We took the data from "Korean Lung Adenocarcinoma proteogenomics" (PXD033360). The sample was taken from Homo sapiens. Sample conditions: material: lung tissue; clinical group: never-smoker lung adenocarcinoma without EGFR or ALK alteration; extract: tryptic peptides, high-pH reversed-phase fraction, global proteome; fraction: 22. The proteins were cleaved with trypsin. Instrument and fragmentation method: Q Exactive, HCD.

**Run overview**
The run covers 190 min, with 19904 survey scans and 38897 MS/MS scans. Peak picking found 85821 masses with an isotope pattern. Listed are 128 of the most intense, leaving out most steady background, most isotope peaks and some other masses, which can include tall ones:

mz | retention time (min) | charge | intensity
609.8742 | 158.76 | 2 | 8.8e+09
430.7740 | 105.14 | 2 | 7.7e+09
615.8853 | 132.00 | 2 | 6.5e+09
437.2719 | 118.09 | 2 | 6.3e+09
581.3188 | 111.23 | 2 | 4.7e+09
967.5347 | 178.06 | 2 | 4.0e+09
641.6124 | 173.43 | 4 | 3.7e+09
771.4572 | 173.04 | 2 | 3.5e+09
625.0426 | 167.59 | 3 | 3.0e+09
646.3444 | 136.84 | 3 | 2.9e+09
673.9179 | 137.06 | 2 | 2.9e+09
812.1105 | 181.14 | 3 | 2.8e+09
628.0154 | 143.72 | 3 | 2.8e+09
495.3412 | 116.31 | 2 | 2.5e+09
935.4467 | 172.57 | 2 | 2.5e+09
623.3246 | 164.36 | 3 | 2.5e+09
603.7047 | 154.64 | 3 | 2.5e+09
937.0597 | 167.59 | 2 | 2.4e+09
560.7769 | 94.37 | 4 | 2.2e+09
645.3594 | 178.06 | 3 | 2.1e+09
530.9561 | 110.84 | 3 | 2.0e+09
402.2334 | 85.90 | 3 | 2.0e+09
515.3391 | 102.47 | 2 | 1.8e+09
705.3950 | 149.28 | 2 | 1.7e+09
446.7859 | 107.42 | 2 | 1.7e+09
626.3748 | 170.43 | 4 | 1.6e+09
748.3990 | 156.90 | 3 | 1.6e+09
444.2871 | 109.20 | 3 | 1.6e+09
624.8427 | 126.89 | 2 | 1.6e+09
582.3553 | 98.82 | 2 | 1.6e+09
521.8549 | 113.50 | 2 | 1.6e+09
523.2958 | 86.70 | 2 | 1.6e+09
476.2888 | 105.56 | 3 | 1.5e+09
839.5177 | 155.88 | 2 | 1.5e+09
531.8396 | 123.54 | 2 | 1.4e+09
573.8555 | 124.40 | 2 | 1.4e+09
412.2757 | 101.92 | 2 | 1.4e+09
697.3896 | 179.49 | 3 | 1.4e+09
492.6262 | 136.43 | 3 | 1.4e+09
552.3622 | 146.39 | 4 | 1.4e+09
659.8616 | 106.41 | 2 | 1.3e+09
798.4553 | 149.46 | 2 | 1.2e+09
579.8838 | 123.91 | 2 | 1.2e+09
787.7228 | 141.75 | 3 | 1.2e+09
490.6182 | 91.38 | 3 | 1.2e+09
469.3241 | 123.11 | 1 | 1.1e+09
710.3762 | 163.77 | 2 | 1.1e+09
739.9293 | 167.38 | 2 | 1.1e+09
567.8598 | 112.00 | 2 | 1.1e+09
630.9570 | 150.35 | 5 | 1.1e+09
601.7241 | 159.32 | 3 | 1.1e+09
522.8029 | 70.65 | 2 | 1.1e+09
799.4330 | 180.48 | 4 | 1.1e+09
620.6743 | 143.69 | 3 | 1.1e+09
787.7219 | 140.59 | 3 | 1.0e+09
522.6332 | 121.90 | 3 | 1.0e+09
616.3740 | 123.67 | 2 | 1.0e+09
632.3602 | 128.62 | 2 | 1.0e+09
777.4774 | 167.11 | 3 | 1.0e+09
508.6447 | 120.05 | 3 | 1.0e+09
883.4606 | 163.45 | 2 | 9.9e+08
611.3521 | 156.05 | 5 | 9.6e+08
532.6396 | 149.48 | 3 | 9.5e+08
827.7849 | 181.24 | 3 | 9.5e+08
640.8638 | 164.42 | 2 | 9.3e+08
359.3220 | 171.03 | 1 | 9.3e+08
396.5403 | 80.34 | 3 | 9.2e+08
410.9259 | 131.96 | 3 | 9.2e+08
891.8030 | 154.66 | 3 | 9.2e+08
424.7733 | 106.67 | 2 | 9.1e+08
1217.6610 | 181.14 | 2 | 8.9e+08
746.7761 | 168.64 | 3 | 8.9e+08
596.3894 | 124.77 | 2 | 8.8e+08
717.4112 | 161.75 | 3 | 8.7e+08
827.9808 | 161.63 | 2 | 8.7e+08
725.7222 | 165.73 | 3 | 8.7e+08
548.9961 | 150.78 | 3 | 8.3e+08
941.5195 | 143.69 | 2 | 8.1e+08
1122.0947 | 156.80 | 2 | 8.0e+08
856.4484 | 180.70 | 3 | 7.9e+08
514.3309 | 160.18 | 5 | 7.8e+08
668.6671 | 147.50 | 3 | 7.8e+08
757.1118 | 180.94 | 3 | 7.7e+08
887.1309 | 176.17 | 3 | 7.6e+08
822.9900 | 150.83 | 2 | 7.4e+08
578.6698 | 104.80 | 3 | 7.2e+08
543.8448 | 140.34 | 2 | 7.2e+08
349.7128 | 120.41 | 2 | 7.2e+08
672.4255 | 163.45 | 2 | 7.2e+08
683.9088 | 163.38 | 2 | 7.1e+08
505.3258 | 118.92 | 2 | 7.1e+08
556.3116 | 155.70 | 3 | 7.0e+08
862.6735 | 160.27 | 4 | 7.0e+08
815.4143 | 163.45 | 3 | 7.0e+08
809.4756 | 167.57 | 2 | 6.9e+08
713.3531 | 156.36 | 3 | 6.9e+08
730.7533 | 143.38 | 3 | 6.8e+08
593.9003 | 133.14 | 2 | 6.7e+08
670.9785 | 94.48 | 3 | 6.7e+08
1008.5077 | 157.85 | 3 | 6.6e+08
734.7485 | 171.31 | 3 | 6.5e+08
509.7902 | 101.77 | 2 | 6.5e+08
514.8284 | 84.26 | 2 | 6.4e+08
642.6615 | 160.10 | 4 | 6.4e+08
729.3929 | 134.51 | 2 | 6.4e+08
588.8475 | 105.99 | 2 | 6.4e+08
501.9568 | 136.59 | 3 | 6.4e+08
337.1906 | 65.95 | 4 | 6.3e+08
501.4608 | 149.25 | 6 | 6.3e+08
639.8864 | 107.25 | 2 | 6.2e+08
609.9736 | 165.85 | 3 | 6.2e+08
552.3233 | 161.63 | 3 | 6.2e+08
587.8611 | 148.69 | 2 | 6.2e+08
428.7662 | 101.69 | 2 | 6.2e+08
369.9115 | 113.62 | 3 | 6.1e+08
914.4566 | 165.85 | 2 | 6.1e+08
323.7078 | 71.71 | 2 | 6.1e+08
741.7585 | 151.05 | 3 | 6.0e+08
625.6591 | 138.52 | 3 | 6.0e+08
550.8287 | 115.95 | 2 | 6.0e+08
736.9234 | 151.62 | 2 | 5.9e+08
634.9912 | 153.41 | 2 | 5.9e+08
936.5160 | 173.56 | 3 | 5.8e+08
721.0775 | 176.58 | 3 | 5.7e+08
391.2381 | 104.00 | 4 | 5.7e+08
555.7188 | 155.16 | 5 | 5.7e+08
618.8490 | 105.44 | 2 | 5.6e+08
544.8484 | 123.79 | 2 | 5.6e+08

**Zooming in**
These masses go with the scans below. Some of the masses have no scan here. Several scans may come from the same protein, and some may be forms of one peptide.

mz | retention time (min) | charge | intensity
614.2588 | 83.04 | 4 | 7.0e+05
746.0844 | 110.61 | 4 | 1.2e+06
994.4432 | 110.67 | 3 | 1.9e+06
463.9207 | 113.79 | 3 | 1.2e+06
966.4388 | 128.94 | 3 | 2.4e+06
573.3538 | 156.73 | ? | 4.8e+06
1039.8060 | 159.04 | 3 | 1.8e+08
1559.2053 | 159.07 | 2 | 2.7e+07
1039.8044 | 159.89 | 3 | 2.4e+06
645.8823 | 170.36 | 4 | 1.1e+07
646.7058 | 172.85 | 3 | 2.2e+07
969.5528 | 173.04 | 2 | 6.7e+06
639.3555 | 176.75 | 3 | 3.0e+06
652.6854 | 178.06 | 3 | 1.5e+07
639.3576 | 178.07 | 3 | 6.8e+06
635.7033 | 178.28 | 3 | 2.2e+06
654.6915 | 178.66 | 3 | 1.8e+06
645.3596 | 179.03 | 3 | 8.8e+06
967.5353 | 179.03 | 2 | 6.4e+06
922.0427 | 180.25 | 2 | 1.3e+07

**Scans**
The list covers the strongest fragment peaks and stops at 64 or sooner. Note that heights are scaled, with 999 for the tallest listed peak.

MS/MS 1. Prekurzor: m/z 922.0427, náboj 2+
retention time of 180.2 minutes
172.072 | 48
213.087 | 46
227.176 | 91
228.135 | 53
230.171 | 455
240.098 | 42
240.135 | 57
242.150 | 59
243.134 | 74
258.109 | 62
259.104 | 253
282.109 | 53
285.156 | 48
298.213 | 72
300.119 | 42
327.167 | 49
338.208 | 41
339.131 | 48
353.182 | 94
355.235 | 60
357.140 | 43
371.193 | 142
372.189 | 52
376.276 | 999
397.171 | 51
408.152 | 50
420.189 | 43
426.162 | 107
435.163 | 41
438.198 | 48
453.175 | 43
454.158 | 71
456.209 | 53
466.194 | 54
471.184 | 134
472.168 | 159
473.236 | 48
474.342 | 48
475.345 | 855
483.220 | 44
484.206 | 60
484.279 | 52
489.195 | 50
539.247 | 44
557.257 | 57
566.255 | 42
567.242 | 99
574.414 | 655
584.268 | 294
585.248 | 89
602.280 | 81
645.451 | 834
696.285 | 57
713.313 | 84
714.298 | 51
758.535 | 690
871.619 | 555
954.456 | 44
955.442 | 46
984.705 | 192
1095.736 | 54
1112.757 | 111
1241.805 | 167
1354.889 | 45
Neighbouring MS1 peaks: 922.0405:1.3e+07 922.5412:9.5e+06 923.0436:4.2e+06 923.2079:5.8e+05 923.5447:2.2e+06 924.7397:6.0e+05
Best candidate: ETSGNLEQLLLAVVK[TMT6plex]
Estimated confidence: confident, 99%
Runners-up: n/a
Source protein: Annexin A5 (ANXA5, P08758)
Ions assigned: y1 at 376.276 | y2 at 475.345 | y4 at 645.451 | y5 at 758.535 | y3 at 574.414 | y6 at 871.619 | intact tag at 230.171 | b6-H2O at 584.268 | int SGN at 259.104 | y7 at 984.705 | y9 at 1241.805 | b5-NH3 at 472.168 | int LEQ at 371.193 | b5-H2O at 471.184 | y8 at 1112.757 | int LEQ-H2O at 353.182 | int LL at 227.176 | b6-NH3 at 585.248 | b7-H2O at 713.313 | b6 at 602.280 | int LE at 243.134 | int LLA at 298.213 | int EQ at 258.109 | int QLL at 355.235 | int QL at 242.150 | y8-NH3 at 1095.736 | int NL at 228.135 | int SGNL at 372.189 | int LEQL at 484.279 | b7-NH3 at 714.298 | b5 at 489.195 | int GN at 172.072 | int GNL at 285.156 | b9-NH3 at 955.442 | b2-H2O at 213.087 | y10 at 1354.889 | b9-H2O at 954.456 | b4-H2O at 357.140 | b3-H2O at 300.119 | int EQ-H2O at 240.098

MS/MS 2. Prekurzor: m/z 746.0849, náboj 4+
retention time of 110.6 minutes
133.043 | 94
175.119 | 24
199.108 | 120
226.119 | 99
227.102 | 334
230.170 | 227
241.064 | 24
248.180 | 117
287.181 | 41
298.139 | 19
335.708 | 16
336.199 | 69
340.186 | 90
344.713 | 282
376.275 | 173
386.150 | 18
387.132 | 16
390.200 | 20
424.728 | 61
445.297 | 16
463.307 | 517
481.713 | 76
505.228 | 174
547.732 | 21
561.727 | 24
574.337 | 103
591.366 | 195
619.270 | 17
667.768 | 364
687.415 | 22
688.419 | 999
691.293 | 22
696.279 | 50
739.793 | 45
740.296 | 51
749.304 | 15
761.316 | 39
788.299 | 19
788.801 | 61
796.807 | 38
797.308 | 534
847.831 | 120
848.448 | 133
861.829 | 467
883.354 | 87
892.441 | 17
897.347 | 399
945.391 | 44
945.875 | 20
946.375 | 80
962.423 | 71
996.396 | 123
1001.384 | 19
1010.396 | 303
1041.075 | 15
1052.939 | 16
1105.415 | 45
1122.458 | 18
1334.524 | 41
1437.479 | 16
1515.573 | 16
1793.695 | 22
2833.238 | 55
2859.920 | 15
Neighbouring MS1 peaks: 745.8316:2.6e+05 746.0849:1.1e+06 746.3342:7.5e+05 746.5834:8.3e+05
Best candidate: [TMT6plex]-C[Carbamidomethyl]DGERDC[Carbamidomethyl]PDGSDEAPEIC[Carbamidomethyl]PQSK[TMT6plex] isolated at M+1
Estimated confidence: confident, 99%
Runners-up: n/a
Source protein: Prolow-density lipoprotein receptor-related protein 1 (LRP1, Q07954)
Ions assigned: y4 at 688.419 | b12^2 at 797.308 | y2 at 463.307 | b13^2 at 861.829 | b14^2 at 897.347 | b9^2 at 667.768 | int PE at 227.102 | b16^2 at 1010.396 | y4^2 at 344.713 | intact tag at 230.170 | y3 at 591.366 | b2 at 505.228 | y1 at 376.275 | y5 at 848.448 | int PE-CO at 199.108 | y3-NH3 at 574.337 | int PQ at 226.119 | immonium C(cam) at 133.043 | int PEI at 340.186 | b15^2 M+1 at 946.375 | b6^2 at 481.713 | b6 at 962.423 | y4-NH3^2 at 336.199 | b12-NH3^2 at 788.801 | y5^2 at 424.728 | b11^2 M+1 at 740.296 | b10^2 at 696.279 | b7-NH3 at 1105.415 | b11^2 at 739.793 | b6-NH3 at 945.391 | y3-H2O^2 at 287.181 | b9 at 1334.524 | b7^2 at 561.727 | b4 at 691.293 | b14 at 1793.695 | b15^2 at 945.875 | b1 at 390.200 | int EAP at 298.139 | b12-H2O^2 at 788.299 | b16-H2O^2 at 1001.384 | int C[Carbamidomethyl]PQ at 386.150 | b7 at 1122.458 | y4-H2O^2 at 335.708 | y2-H2O at 445.297

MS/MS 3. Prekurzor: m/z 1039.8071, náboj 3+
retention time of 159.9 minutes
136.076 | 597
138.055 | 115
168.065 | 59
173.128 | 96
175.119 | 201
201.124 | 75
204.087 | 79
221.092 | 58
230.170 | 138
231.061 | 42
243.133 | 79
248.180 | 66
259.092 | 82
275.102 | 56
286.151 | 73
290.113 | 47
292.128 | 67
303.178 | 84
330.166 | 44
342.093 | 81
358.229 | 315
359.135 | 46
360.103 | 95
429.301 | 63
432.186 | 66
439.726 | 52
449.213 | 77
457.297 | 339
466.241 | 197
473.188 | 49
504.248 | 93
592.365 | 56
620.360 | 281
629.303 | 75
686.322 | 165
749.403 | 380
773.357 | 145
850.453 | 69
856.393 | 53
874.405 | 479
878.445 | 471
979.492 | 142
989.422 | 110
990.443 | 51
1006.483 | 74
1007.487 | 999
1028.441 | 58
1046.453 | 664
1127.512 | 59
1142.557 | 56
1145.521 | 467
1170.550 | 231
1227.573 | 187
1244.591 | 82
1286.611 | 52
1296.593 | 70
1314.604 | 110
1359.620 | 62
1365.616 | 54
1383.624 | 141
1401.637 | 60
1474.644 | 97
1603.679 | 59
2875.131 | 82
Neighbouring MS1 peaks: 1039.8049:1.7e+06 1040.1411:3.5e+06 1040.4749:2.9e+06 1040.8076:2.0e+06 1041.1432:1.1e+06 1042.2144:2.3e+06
Best candidate: [TMT6plex]-QVYEEEYGSSLEDDVVGDTSGYYQR
Estimated confidence: confident, 99%
Runners-up: n/a
Source protein: Annexin A5 (ANXA5, P08758)
Ions assigned: b6 at 1007.487 | y9 at 1046.453 | immonium Y at 136.076 | y7 at 874.405 | b5 at 878.445 | y10 at 1145.521 | b4 at 749.403 | b2 at 457.297 | b1 at 358.229 | b3 at 620.360 | b7 at 1170.550 | y1 at 175.119 | y3 at 466.241 | b8 at 1227.573 | y5 at 686.322 | y6 at 773.357 | a6 at 979.492 | b10-H2O at 1383.624 | intact tag at 230.170 | b9 at 1314.604 | y13 at 1474.644 | int SL-CO at 173.128 | int EDD at 360.103 | y2 at 303.178 | y11 at 1244.591 | int EE at 259.092 | int EDD-H2O at 342.093 | int LE at 243.133 | y3-NH3 at 449.213 | int SL at 201.124 | y4 at 629.303 | y2-NH3 at 286.151 | b9-H2O at 1296.593 | a5 at 850.453 | int YQ at 292.128 | a2 at 429.301 | y12 at 1359.620 | b10 at 1401.637 | y14 at 1603.679 | y10-H2O at 1127.512 | y9-H2O at 1028.441 | int YG at 221.092 | a3 at 592.365 | a7 at 1142.557 | y7-H2O at 856.393 | a9 at 1286.611 | int LEDD at 473.188 | int SLE at 330.166 | int DD at 231.061

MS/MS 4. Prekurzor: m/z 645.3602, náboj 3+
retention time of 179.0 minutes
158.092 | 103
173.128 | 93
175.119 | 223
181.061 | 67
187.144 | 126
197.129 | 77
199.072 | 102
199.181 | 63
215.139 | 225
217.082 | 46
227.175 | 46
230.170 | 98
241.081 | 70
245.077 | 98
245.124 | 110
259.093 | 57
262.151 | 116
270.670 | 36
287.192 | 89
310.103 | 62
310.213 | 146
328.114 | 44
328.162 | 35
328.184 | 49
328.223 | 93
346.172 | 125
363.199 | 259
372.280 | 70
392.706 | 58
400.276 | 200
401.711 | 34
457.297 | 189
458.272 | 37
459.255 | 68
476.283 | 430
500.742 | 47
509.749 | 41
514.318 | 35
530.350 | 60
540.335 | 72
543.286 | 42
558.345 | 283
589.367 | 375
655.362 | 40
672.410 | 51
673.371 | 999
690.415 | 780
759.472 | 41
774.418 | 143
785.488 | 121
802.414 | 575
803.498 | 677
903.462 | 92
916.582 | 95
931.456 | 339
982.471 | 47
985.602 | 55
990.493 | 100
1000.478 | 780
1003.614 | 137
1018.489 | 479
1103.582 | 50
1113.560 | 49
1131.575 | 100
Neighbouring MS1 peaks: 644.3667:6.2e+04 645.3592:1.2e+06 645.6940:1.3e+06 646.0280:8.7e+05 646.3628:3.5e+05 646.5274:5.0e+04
Best candidate: [TMT6plex]-GLGTDEESILTLLTSR
Estimated confidence: confident, 99%
Runners-up: n/a
Source protein: Annexin A5 (ANXA5, P08758)
Ions assigned: b5 at 673.371 | y6 at 690.415 | b8-H2O at 1000.478 | y7 at 803.498 | b6 at 802.414 | b8 at 1018.489 | y4 at 476.283 | y5 at 589.367 | b7 at 931.456 | b4 at 558.345 | y3 at 363.199 | int LT at 215.139 | y1 at 175.119 | b2 at 400.276 | b3 at 457.297 | int ILT-H2O at 310.213 | a6 at 774.418 | y9 at 1003.614 | int LT-CO at 187.144 | y3-NH3 at 346.172 | y7-H2O at 785.488 | y2 at 262.151 | y2-NH3 at 245.124 | y1-NH3 at 158.092 | int TD-H2O at 199.072 | a8 at 990.493 | b9 at 1131.575 | int DE at 245.077 | intact tag at 230.170 | y8 at 916.582 | int ILT at 328.223 | a7 at 903.462 | b1 at 287.192 | int LT-H2O at 197.129 | b4-H2O at 540.335 | int EE-H2O at 241.081 | a2 at 372.280 | y4-NH3 at 459.255 | int IL-CO at 199.181 | a4 at 530.350 | int EE at 259.093 | y9-H2O at 985.602 | y6-H2O at 672.410 | a9 at 1103.582 | b9-H2O at 1113.560 | int TD at 217.082 | int IL at 227.175 | b5-H2O at 655.362 | y4-H2O at 458.272

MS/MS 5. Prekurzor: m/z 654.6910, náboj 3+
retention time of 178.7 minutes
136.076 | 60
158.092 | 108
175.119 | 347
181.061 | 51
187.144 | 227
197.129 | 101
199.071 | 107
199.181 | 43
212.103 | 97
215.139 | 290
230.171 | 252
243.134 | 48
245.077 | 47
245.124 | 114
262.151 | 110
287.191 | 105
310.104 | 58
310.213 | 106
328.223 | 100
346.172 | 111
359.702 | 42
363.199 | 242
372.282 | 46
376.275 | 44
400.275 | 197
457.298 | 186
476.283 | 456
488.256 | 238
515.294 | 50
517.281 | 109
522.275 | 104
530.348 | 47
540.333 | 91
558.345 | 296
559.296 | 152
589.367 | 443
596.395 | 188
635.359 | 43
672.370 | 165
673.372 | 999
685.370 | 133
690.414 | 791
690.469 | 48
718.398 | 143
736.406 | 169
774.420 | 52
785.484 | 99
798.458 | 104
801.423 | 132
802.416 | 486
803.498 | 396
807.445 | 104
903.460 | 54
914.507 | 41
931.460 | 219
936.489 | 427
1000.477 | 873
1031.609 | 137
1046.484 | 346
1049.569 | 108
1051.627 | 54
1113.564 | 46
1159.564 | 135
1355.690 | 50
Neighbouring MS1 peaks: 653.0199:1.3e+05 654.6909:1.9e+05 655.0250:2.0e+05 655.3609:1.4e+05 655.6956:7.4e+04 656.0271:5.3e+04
Relative to scan 4, this peptide measures about 27.99 Da heavier. The peaks in common include scan 4's b7, y1, y2, y3, y4, y5, y6 and y7. Moved by the same mass: scan 4's b8 to 1046.484, b9 to 1159.564, y9 to 1031.609.
Best candidate: [TMT6plex]-GLGTDEES[Formyl]ILTLLTSR
Estimated confidence: fairly confident, 90%
Runners-up: n/a
Source protein: Annexin A5 (ANXA5, P08758)
Ions assigned: b5 at 673.372 | y6 at 690.414 | b6 at 802.416 | y4 at 476.283 | y5 at 589.367 | y7 at 803.498 | y1 at 175.119 | b8 at 1046.484 | b4 at 558.345 | int LT at 215.139 | intact tag at 230.171 | y3 at 363.199 | int LT-CO at 187.144 | b7 at 931.460 | b2 at 400.275 | b3 at 457.298 | y15^3 at 559.296 | y9 at 1031.609 | b9 at 1159.564 | y2-NH3 at 245.124 | y3-NH3 at 346.172 | y2 at 262.151 | y1-NH3 at 158.092 | int ILT-H2O at 310.213 | b1 at 287.191 | int LT-H2O at 197.129 | int ILT at 328.223 | y7-H2O at 785.484 | b4-H2O at 540.333 | a7 at 903.460 | a6 at 774.420 | b11-H2O at 1355.690 | int DE at 245.077 | a4 at 530.348 | a2 at 372.282

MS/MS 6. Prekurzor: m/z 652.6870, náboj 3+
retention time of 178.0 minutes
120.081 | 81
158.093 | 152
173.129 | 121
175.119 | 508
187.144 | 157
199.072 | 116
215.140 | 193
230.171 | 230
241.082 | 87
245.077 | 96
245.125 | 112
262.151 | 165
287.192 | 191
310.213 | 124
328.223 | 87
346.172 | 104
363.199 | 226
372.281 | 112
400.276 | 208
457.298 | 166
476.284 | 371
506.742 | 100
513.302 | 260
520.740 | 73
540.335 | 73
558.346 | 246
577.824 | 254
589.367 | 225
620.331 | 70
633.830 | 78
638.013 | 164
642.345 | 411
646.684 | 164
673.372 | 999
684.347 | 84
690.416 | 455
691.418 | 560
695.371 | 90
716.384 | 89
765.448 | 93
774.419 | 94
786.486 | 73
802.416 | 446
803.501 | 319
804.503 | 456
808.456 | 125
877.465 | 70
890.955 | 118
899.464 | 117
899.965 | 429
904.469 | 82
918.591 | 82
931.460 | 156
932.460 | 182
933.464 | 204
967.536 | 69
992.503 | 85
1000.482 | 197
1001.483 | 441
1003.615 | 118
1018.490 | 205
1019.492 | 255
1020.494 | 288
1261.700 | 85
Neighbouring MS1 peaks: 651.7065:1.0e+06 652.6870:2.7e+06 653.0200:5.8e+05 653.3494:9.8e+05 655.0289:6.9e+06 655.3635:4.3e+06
Best candidate: unassigned

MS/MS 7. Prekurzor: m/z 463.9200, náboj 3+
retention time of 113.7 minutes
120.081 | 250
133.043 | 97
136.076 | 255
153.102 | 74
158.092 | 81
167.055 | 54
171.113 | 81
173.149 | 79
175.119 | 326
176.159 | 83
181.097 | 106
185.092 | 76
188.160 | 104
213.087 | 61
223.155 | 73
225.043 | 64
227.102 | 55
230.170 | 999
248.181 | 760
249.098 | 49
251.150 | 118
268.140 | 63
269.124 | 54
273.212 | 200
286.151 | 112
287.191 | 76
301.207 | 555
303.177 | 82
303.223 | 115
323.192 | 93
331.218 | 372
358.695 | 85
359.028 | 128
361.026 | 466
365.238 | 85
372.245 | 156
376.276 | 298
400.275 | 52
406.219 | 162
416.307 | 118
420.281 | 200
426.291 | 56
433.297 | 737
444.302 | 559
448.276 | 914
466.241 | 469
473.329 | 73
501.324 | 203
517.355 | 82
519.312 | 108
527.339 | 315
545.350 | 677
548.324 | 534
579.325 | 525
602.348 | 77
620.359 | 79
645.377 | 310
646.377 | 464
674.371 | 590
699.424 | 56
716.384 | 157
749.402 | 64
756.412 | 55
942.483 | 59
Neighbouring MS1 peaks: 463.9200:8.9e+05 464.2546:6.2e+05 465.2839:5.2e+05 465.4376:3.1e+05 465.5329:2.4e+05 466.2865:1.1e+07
Best candidate: [TMT6plex]-AFPEHLYQR
Estimated confidence: confident, 99%
Runners-up: n/a
Source protein: Dihydropyrimidinase-related protein 1 (CRMP1, Q14194)
Ions assigned: intact tag at 230.170 | b2 at 448.276 | b4 at 674.371 | b1 at 301.207 | y4 at 579.325 | y3 at 466.241 | a4 at 646.377 | y1 at 175.119 | immonium Y at 136.076 | immonium F at 120.081 | a2 at 420.281 | a1 at 273.212 | b5^2 at 406.219 | y5 at 716.384 | y2-NH3 at 286.151 | y5^2 at 358.695 | y2 at 303.177 | y1-NH3 at 158.092 | y7 at 942.483

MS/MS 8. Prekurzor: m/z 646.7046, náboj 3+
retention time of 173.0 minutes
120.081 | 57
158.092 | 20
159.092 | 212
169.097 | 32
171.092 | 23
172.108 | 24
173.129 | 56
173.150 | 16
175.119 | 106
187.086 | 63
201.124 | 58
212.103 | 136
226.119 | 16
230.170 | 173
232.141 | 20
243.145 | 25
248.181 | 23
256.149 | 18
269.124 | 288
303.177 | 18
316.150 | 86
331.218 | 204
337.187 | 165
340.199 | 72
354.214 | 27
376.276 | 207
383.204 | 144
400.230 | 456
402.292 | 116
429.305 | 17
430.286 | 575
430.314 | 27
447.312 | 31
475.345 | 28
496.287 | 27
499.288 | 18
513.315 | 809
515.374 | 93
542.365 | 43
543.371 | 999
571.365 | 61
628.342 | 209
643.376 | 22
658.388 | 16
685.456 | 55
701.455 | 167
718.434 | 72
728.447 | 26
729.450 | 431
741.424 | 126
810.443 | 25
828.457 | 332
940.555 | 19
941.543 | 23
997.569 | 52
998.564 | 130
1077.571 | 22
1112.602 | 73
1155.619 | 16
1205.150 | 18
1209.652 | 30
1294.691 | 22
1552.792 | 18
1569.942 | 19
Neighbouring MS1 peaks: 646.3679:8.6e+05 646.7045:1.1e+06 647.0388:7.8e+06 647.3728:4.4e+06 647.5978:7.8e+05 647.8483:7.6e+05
Best candidate: [TMT6plex]-TVLWPNGLSLDIPAGR
Estimated confidence: confident, 99%
Runners-up: n/a
Source protein: Prolow-density lipoprotein receptor-related protein 1 (LRP1, Q07954)
Ions assigned: b3 at 543.371 | y5 at 513.315 | b2 at 430.286 | y4 at 400.230 | b4 at 729.450 | y8 at 828.457 | int PNG at 269.124 | immonium W at 159.092 | y6 at 628.342 | b1 at 331.218 | intact tag at 230.170 | a4 at 701.455 | y4-NH3 at 383.204 | int PN at 212.103 | y10 at 998.564 | y7 at 741.424 | a2 at 402.292 | y1 at 175.119 | a3 at 515.374 | int SLD at 316.150 | y11 at 1112.602 | int LS at 201.124 | int LS-CO at 173.129 | b7 at 997.569 | int PA at 169.097 | y12 at 1209.652 | y5-NH3 at 496.287 | y8-H2O at 810.443 | y9 at 941.543 | y2 at 232.141 | y1-NH3 at 158.092 | y3 at 303.177 | int PAG at 226.119

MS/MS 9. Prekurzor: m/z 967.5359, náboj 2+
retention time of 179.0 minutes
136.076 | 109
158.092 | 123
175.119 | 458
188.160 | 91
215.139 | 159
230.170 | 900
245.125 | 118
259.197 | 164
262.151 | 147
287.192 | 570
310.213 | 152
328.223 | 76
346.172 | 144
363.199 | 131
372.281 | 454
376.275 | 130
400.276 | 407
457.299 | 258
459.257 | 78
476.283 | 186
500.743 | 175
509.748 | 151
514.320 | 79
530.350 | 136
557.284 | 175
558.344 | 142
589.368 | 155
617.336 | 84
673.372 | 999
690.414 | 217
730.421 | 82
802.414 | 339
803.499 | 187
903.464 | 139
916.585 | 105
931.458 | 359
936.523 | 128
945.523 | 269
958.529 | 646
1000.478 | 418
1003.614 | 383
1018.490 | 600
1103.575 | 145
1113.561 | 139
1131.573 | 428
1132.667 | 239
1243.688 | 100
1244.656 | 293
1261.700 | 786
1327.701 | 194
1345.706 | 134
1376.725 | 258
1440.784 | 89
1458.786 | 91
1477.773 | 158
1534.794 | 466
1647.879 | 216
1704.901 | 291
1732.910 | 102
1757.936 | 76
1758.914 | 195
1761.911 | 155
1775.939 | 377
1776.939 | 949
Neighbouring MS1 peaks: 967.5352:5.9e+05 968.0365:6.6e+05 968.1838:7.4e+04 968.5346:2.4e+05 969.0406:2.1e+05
Same neutral mass as scan 4, in a different charge state and at about the same time. Recurring here: that scan's y2, y3, y4, y5, y6, y7, y8 and y9.
Best candidate: [TMT6plex]-GLGTDEESILTLLTSR
Estimated confidence: confident, 99%
Runners-up: n/a
Source protein: Annexin A5 (ANXA5, P08758)
Ions assigned: b5 at 673.372 | intact tag at 230.170 | y11 at 1261.700 | parent-H2O^2 at 958.529 | b8 at 1018.490 | b1 at 287.192 | y14 at 1534.794 | y1 at 175.119 | a2 at 372.281 | b9 at 1131.573 | b8-H2O at 1000.478 | b2 at 400.276 | y9 at 1003.614 | b7 at 931.458 | b6 at 802.414 | b10 at 1244.656 | b3 at 457.299 | y12 at 1376.725 | y10 at 1132.667 | y6 at 690.414 | y15 at 1647.879 | b11-H2O at 1327.701 | y7 at 803.499 | y4 at 476.283 | a1 at 259.197 | int LT at 215.139 | y13 at 1477.773 | y5 at 589.368 | int ILT-H2O at 310.213 | y2 at 262.151 | a9 at 1103.575 | y3-NH3 at 346.172 | b4 at 558.344 | b9-H2O at 1113.561 | a7 at 903.464 | a4 at 530.350 | b11 at 1345.706 | y3 at 363.199 | y1-NH3 at 158.092 | y2-NH3 at 245.125 | y8 at 916.585 | y11-H2O at 1243.688 | b12 at 1458.786 | b12-H2O at 1440.784 | y4-NH3 at 459.257 | int ILT at 328.223

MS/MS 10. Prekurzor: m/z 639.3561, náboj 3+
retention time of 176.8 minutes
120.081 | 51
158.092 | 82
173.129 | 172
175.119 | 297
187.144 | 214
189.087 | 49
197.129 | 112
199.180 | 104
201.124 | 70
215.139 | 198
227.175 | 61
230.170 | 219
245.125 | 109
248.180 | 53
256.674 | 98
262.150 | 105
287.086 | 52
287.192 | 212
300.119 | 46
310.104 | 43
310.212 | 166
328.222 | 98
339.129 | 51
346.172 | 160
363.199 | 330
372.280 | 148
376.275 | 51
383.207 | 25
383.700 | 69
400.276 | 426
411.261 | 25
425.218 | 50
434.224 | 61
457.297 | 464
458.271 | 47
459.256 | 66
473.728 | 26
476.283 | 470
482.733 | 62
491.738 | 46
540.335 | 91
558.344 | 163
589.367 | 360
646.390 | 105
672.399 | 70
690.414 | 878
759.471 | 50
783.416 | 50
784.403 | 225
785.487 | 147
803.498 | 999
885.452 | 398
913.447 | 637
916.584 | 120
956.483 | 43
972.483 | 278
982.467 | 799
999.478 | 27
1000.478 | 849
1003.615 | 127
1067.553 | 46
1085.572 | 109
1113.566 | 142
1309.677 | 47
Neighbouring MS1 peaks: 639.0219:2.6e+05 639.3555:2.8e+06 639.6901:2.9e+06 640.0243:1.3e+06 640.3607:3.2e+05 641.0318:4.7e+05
Against scan 9, the neutral mass is about 18.01 Da lighter. The peaks in common include that scan's y2, y3, y4, y5, y6, y7, y8 and y9. Moved by the same mass: that scan's b6 to 784.403, b7 to 913.447, b8 to 1000.478, b9 to 1113.566.
Best candidate: [TMT6plex]-GLGTD[Dehydrated]EESILTLLTSR
Estimated confidence: tentative, 60%
Runners-up: [TMT6plex]-GLGTDE[Dehydrated]ESILTLLTSR - doubtful, 25%
These differ only in where the modification sits.
Source protein: Annexin A5 (ANXA5, P08758)
Ions assigned (first sequence): y7 at 803.498 | y6 at 690.414 | b8 at 1000.478 | b8-H2O at 982.467 | b7 at 913.447 | y4 at 476.283 | b3 at 457.297 | b2 at 400.276 | a7 at 885.452 | y5 at 589.367 | y3 at 363.199 | y1 at 175.119 | a8 at 972.483 | b6 at 784.403 | intact tag at 230.170 | int LT-CO at 187.144 | b1 at 287.192 | int LT at 215.139 | int SI-CO at 173.129 | int ILT-H2O at 310.212 | b4 at 558.344 | y3-NH3 at 346.172 | a2 at 372.280 | y7-H2O at 785.487 | b9 at 1113.566 | y9 at 1003.615 | y8 at 916.584 | int LT-H2O at 197.129 | y2-NH3 at 245.125 | a9 at 1085.572 | y2 at 262.150 | int IL-CO at 199.180 | int ILT at 328.222 | b4-H2O at 540.335 | y1-NH3 at 158.092 | int SI at 201.124 | y6-H2O at 672.399 | y4-NH3 at 459.256 | int IL at 227.175 | int TS at 189.087 | b11-H2O at 1309.677 | y4-H2O at 458.271

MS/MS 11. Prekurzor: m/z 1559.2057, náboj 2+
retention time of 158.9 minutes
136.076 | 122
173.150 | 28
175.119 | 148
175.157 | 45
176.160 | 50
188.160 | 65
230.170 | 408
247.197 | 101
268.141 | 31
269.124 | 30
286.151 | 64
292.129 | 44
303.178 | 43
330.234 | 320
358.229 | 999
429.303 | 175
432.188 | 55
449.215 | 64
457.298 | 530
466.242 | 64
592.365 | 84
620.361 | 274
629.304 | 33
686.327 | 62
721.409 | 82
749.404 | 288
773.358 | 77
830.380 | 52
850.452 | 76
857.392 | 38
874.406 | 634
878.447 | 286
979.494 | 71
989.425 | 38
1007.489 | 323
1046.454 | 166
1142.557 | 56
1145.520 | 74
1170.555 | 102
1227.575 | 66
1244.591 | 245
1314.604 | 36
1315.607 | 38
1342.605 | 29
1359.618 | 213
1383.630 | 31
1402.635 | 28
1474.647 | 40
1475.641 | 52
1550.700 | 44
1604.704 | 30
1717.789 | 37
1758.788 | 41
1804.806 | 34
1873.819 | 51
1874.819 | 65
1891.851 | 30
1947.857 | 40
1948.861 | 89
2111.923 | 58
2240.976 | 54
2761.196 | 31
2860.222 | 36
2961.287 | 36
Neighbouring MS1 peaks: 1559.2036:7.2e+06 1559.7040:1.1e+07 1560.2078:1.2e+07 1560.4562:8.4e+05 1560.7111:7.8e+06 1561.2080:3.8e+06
The same neutral mass as scan 3, at another charge. Shared peaks include scan 3's y5, y6, y7, y9, y10, y11, y12 and y13.
Best candidate: [TMT6plex]-QVYEEEYGSSLEDDVVGDTSGYYQR
Estimated confidence: confident, 99%
Runners-up: n/a
Source protein: Annexin A5 (ANXA5, P08758)
Ions assigned: b1 at 358.229 | y7 at 874.406 | b2 at 457.298 | intact tag at 230.170 | b6 at 1007.489 | a1 at 330.234 | b4 at 749.404 | b5 at 878.447 | b3 at 620.361 | y11 at 1244.591 | y12 at 1359.618 | a2 at 429.303 | y9 at 1046.454 | y1 at 175.119 | immonium Y at 136.076 | b7 at 1170.555 | y18 M+1 at 1948.861 | a3 at 592.365 | a4 at 721.409 | y6 at 773.358 | a5 at 850.452 | y10 at 1145.520 | a6 at 979.494 | b8 at 1227.575 | b14 M+1 at 1874.819 | y3-NH3 at 449.215 | y3 at 466.242 | y2-NH3 at 286.151 | y5 at 686.327 | a7 at 1142.557 | y13 M+1 at 1475.641 | b14 at 1873.819 | int YQ at 292.129 | parent-NH3^2 at 1550.700 | y2 at 303.178 | b13 at 1758.788 | y13 at 1474.647 | y18 at 1947.857 | y8 at 989.425 | b9 M+1 at 1315.607 | b9 at 1314.604 | y4 at 629.304 | b10-H2O at 1383.630

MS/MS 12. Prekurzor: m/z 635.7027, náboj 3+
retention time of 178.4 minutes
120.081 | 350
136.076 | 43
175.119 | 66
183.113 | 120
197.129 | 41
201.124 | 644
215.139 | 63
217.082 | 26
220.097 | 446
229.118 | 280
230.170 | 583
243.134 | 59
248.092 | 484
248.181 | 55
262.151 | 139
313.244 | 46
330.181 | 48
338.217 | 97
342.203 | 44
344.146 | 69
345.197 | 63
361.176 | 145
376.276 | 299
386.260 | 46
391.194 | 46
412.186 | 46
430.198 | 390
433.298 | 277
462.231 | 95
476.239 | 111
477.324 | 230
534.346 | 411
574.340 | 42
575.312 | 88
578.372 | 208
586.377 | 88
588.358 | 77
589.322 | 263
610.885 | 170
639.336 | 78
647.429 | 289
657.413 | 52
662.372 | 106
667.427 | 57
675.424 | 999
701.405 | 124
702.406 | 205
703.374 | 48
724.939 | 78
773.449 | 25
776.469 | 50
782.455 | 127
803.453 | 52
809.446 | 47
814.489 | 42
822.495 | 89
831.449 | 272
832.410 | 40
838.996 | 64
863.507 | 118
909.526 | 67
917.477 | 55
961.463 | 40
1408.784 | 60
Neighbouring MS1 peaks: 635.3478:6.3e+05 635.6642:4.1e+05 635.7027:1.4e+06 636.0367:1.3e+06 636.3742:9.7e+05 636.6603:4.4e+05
Best candidate: DLLDDLK[TMT6plex]SELTGK[TMT6plex]
Estimated confidence: confident, 99%
Runners-up: n/a
Source protein: Annexin A5 (ANXA5, P08758)
Ions assigned: a2 at 201.124 | intact tag at 230.170 | y3 at 534.346 | y1 at 376.276 | y4 at 647.429 | b2 at 229.118 | y2 at 433.298 | y7^2 at 610.885 | y10^2 at 782.455 | int DDLK[TMT6plex] at 701.405 | y6 at 863.507 | int DLK[TMT6plex] at 586.377 | y9^2 at 724.939 | int LDD at 344.146 | y11^2 at 838.996 | y8^2 at 667.427 | y5 at 776.469 | b3 at 342.203 | int K[TMT6plex]SE at 574.340 | y10-H2O^2 at 773.449

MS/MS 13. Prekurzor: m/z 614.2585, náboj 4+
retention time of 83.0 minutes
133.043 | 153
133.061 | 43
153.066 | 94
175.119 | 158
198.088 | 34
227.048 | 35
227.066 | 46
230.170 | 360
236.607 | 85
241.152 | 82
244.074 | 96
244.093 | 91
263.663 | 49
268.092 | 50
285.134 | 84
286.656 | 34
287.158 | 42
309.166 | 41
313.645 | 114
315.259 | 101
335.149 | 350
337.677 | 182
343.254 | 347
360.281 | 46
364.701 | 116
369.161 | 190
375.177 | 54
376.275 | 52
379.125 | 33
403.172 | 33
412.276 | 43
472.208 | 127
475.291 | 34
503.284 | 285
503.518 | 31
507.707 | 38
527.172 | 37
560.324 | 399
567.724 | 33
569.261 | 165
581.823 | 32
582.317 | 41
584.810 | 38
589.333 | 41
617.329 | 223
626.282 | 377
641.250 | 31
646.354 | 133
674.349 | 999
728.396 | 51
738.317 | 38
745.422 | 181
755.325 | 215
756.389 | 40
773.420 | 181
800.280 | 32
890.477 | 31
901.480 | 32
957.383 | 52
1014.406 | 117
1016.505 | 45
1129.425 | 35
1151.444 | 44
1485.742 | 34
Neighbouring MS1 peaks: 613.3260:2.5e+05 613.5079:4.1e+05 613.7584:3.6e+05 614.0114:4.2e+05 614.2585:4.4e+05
Best candidate: [TMT6plex]-LC[Carbamidomethyl]NGVQDC[Carbamidomethyl]M[Oxidation]DGSDEGPHC[Carbamidomethyl]R isolated at M+2
Estimated confidence: confident, 99%
Runners-up: n/a
Source protein: Prolow-density lipoprotein receptor-related protein 1 (LRP1, Q07954)
Ions assigned: b4 at 674.349 | y5 at 626.282 | intact tag at 230.170 | y2 at 335.149 | b1 at 343.254 | b2 at 503.284 | b3 at 617.329 | y6 at 755.325 | y6-H2O^2 at 369.161 | a5 at 745.422 | b5 at 773.420 | y4 at 569.261 | y1 at 175.119 | immonium C(cam) at 133.043 | a4 at 646.354 | y3 at 472.208 | y9 at 1014.406 | y5^2 at 313.645 | a1 at 315.259 | int QD at 244.093 | y3^2 at 236.607 | y4^2 at 285.134 | y8 at 957.383 | b7 at 1016.505 | a3 at 589.333 | b5-NH3 at 756.389 | y9^2 at 507.707 | y10 at 1129.425 | a2 at 475.291 | b6 at 901.480

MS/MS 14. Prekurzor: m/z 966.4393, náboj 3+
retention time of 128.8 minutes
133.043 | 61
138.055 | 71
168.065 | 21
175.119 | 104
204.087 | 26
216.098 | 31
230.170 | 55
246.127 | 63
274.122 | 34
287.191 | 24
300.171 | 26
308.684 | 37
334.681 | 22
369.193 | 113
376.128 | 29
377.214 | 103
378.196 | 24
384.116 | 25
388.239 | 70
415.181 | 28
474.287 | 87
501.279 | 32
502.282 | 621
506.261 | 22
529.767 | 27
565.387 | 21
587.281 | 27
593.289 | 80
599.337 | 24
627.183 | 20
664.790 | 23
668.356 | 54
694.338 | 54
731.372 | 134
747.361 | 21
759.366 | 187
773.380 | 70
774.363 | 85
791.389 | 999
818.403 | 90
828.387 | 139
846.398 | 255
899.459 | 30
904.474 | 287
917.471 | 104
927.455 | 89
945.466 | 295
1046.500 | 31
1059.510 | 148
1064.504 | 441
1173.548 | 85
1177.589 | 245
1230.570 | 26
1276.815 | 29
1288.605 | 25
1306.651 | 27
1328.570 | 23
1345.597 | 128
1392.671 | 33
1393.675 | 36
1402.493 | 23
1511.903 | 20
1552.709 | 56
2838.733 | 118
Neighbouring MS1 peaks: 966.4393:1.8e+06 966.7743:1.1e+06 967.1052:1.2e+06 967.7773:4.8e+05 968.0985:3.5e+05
Best candidate: [TMT6plex]-GTNPC[Carbamidomethyl]SVNNGDC[Carbamidomethyl]SQLC[Carbamidomethyl]LPTSETTR
Estimated confidence: confident, 99%
Runners-up: n/a
Source protein: Prolow-density lipoprotein receptor-related protein 1 (LRP1, Q07954)
Ions assigned: y7 at 791.389 | b3 at 502.282 | y9 at 1064.504 | b7 at 945.466 | y8 at 904.474 | b6 at 846.398 | y10 at 1177.589 | b5 at 759.366 | b8 at 1059.510 | b6-H2O at 828.387 | a5 at 731.372 | b11 at 1345.597 | y1 at 175.119 | a7 at 917.471 | y3 at 377.214 | a6 at 818.403 | b7-H2O at 927.455 | a3 at 474.287 | y7-NH3 at 774.363 | b9 at 1173.548 | y5 at 593.289 | b2 at 388.239 | y7-H2O at 773.380 | int LC[Carbamidomethyl]-CO at 246.127 | immonium C(cam) at 133.043 | y13 at 1552.709 | intact tag at 230.170 | y6 at 694.338 | y12 M+1 at 1393.675 | int LC[Carbamidomethyl] at 274.122 | y12 at 1392.671 | int TN at 216.098 | y9-H2O at 1046.500 | int C[Carbamidomethyl]SQ at 376.128 | int PTSE at 415.181 | b10 at 1230.570 | b1 at 287.191 | b4 at 599.337 | b11-NH3 at 1328.570 | y4 at 506.261

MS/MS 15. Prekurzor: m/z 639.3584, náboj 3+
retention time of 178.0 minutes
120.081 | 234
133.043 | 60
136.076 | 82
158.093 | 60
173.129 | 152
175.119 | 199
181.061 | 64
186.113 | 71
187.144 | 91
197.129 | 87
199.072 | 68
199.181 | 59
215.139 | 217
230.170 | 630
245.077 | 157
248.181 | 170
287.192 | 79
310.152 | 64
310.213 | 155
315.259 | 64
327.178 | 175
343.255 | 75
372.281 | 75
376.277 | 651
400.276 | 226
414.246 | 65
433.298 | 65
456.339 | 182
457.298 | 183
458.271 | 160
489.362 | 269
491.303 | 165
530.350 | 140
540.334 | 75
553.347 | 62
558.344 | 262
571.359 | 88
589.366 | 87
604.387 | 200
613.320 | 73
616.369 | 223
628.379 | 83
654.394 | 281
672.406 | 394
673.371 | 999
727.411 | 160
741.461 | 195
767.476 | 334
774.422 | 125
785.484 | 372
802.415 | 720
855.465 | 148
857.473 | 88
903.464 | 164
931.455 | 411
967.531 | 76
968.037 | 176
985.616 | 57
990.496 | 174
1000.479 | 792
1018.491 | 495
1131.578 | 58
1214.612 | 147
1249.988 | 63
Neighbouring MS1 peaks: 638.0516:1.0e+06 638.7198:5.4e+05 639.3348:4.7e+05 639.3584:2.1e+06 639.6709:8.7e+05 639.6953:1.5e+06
Compared with scan 9, the neutral mass is about 18.00 Da lighter. The peaks in common include that scan's b3, b4, b5, b6, b7, b8, b9 and y1. Moved by the same mass: that scan's y4 to 458.271, y5 to 571.359, y6 to 672.406, y7 to 785.484, y9 to 985.616.
Best candidate: [TMT6plex]-GLGTDEESILTLLTS[Dehydrated]R
Estimated confidence: leaning, 75%
Runners-up: [TMT6plex]-GLGTDEESILTLLT[Dehydrated]SR - doubtful, 10%
These differ only in where the modification sits.
Source protein: Annexin A5 (ANXA5, P08758)
Ions assigned (first sequence): b5 at 673.371 | b8-H2O at 1000.479 | b6 at 802.415 | intact tag at 230.170 | b8 at 1018.491 | b7 at 931.455 | y6 at 672.406 | y7 at 785.484 | y7-H2O at 767.476 | y6-H2O at 654.394 | b4 at 558.344 | b2 at 400.276 | int LT at 215.139 | y1 at 175.119 | b3 at 457.298 | y3-H2O at 327.178 | a8 at 990.496 | a7 at 903.464 | y4 at 458.271 | int DE at 245.077 | a4 at 530.350 | a6 at 774.422 | int LT-CO at 187.144 | y5 at 571.359 | int LT-H2O at 197.129 | b1 at 287.192 | a2 at 372.281 | b4-H2O at 540.334 | y5-H2O at 553.347 | y1-NH3 at 158.093 | b9 at 1131.578 | y9 at 985.616

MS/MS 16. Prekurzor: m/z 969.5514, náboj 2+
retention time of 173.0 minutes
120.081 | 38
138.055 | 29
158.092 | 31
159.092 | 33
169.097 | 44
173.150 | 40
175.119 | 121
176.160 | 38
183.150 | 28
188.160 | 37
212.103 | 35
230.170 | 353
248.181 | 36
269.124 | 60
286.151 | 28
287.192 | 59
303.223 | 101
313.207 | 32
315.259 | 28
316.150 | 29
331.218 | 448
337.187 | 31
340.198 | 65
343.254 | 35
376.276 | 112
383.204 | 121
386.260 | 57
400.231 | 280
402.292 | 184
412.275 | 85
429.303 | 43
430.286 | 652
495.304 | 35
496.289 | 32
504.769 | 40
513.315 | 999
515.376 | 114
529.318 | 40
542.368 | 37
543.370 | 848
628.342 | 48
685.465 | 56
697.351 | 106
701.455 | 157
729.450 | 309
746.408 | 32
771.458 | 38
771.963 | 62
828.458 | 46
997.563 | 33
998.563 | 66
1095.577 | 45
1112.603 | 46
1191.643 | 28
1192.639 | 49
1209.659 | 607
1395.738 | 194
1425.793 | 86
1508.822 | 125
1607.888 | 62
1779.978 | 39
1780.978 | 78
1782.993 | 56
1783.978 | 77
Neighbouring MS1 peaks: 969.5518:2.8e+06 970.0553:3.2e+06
Same neutral mass as scan 8, at another charge and at about the same time. Recurring here: scan 8's y1, y4, y5, y6, y8, y10, y11 and y12.
Best candidate: [TMT6plex]-TVLWPNGLSLDIPAGR
Estimated confidence: confident, 99%
Runners-up: n/a
Source protein: Prolow-density lipoprotein receptor-related protein 1 (LRP1, Q07954)
Ions assigned: y5 at 513.315 | b3 at 543.370 | b2 at 430.286 | y12 at 1209.659 | b1 at 331.218 | intact tag at 230.170 | b4 at 729.450 | y4 at 400.231 | y13 at 1395.738 | a2 at 402.292 | a4 at 701.455 | y14 at 1508.822 | y4-NH3 at 383.204 | y1 at 175.119 | a3 at 515.376 | a1 at 303.223 | b11 at 1425.793 | b2-H2O at 412.275 | y10 at 998.563 | y15 at 1607.888 | int PNG at 269.124 | y12-NH3 at 1192.639 | y6 at 628.342 | y11 at 1112.603 | y8 at 828.458 | y11-NH3 at 1095.577 | int PA at 169.097 | int PN at 212.103 | b7 at 997.563 | immonium W at 159.092 | y5-NH3 at 496.289 | y14-NH3^2 at 746.408 | y1-NH3 at 158.092 | int SLD at 316.150 | y12-H2O at 1191.643 | y3-NH3 at 286.151

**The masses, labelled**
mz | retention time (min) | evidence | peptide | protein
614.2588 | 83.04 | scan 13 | [TMT6plex]-LC[Carbamidomethyl]NGVQDC[Carbamidomethyl]M[Oxidation]DGSDEGPHC[Carbamidomethyl]R isolated at M+2 | LRP1
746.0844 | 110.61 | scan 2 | [TMT6plex]-C[Carbamidomethyl]DGERDC[Carbamidomethyl]PDGSDEAPEIC[Carbamidomethyl]PQSK[TMT6plex] isolated at M+1 | LRP1
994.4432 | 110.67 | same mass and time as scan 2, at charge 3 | [TMT6plex]-C[Carbamidomethyl]DGERDC[Carbamidomethyl]PDGSDEAPEIC[Carbamidomethyl]PQSK[TMT6plex] isolated at M+1 | LRP1
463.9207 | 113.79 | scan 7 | [TMT6plex]-AFPEHLYQR | CRMP1
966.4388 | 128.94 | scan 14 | [TMT6plex]-GTNPC[Carbamidomethyl]SVNNGDC[Carbamidomethyl]SQLC[Carbamidomethyl]LPTSETTR | LRP1
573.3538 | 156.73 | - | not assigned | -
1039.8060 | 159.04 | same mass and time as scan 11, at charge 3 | [TMT6plex]-QVYEEEYGSSLEDDVVGDTSGYYQR | ANXA5
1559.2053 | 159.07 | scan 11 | [TMT6plex]-QVYEEEYGSSLEDDVVGDTSGYYQR | ANXA5
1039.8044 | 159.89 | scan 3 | [TMT6plex]-QVYEEEYGSSLEDDVVGDTSGYYQR | ANXA5
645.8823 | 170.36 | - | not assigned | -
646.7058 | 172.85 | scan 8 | [TMT6plex]-TVLWPNGLSLDIPAGR | LRP1
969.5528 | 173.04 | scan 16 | [TMT6plex]-TVLWPNGLSLDIPAGR | LRP1
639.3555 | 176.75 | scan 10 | [TMT6plex]-GLGTD[Dehydrated]EESILTLLTSR (site uncertain) | ANXA5
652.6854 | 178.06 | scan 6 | not assigned | -
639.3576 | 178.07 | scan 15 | [TMT6plex]-GLGTDEESILTLLTS[Dehydrated]R (site uncertain) | ANXA5
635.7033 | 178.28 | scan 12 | DLLDDLK[TMT6plex]SELTGK[TMT6plex] | ANXA5
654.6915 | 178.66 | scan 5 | [TMT6plex]-GLGTDEES[Formyl]ILTLLTSR | ANXA5
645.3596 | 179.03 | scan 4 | [TMT6plex]-GLGTDEESILTLLTSR | ANXA5
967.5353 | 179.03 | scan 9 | [TMT6plex]-GLGTDEESILTLLTSR | ANXA5
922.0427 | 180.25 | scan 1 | ETSGNLEQLLLAVVK[TMT6plex] | ANXA5

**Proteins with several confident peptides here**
- Scans 1, 3, 4, 5, 9, 10, 11, 12 and 15: 4 peptides of Annexin A5 (ANXA5, P08758). These scans cover residues 30-45, 64-76, 127-151 and 228-242 of its 320 residues.
- Scans 2, 8, 13, 14 and 16: 4 peptides of Prolow-density lipoprotein receptor-related protein 1 (LRP1, Q07954). These scans cover residues 47-68, 91-109, 697-712 and 1846-1869 of its 4544 residues.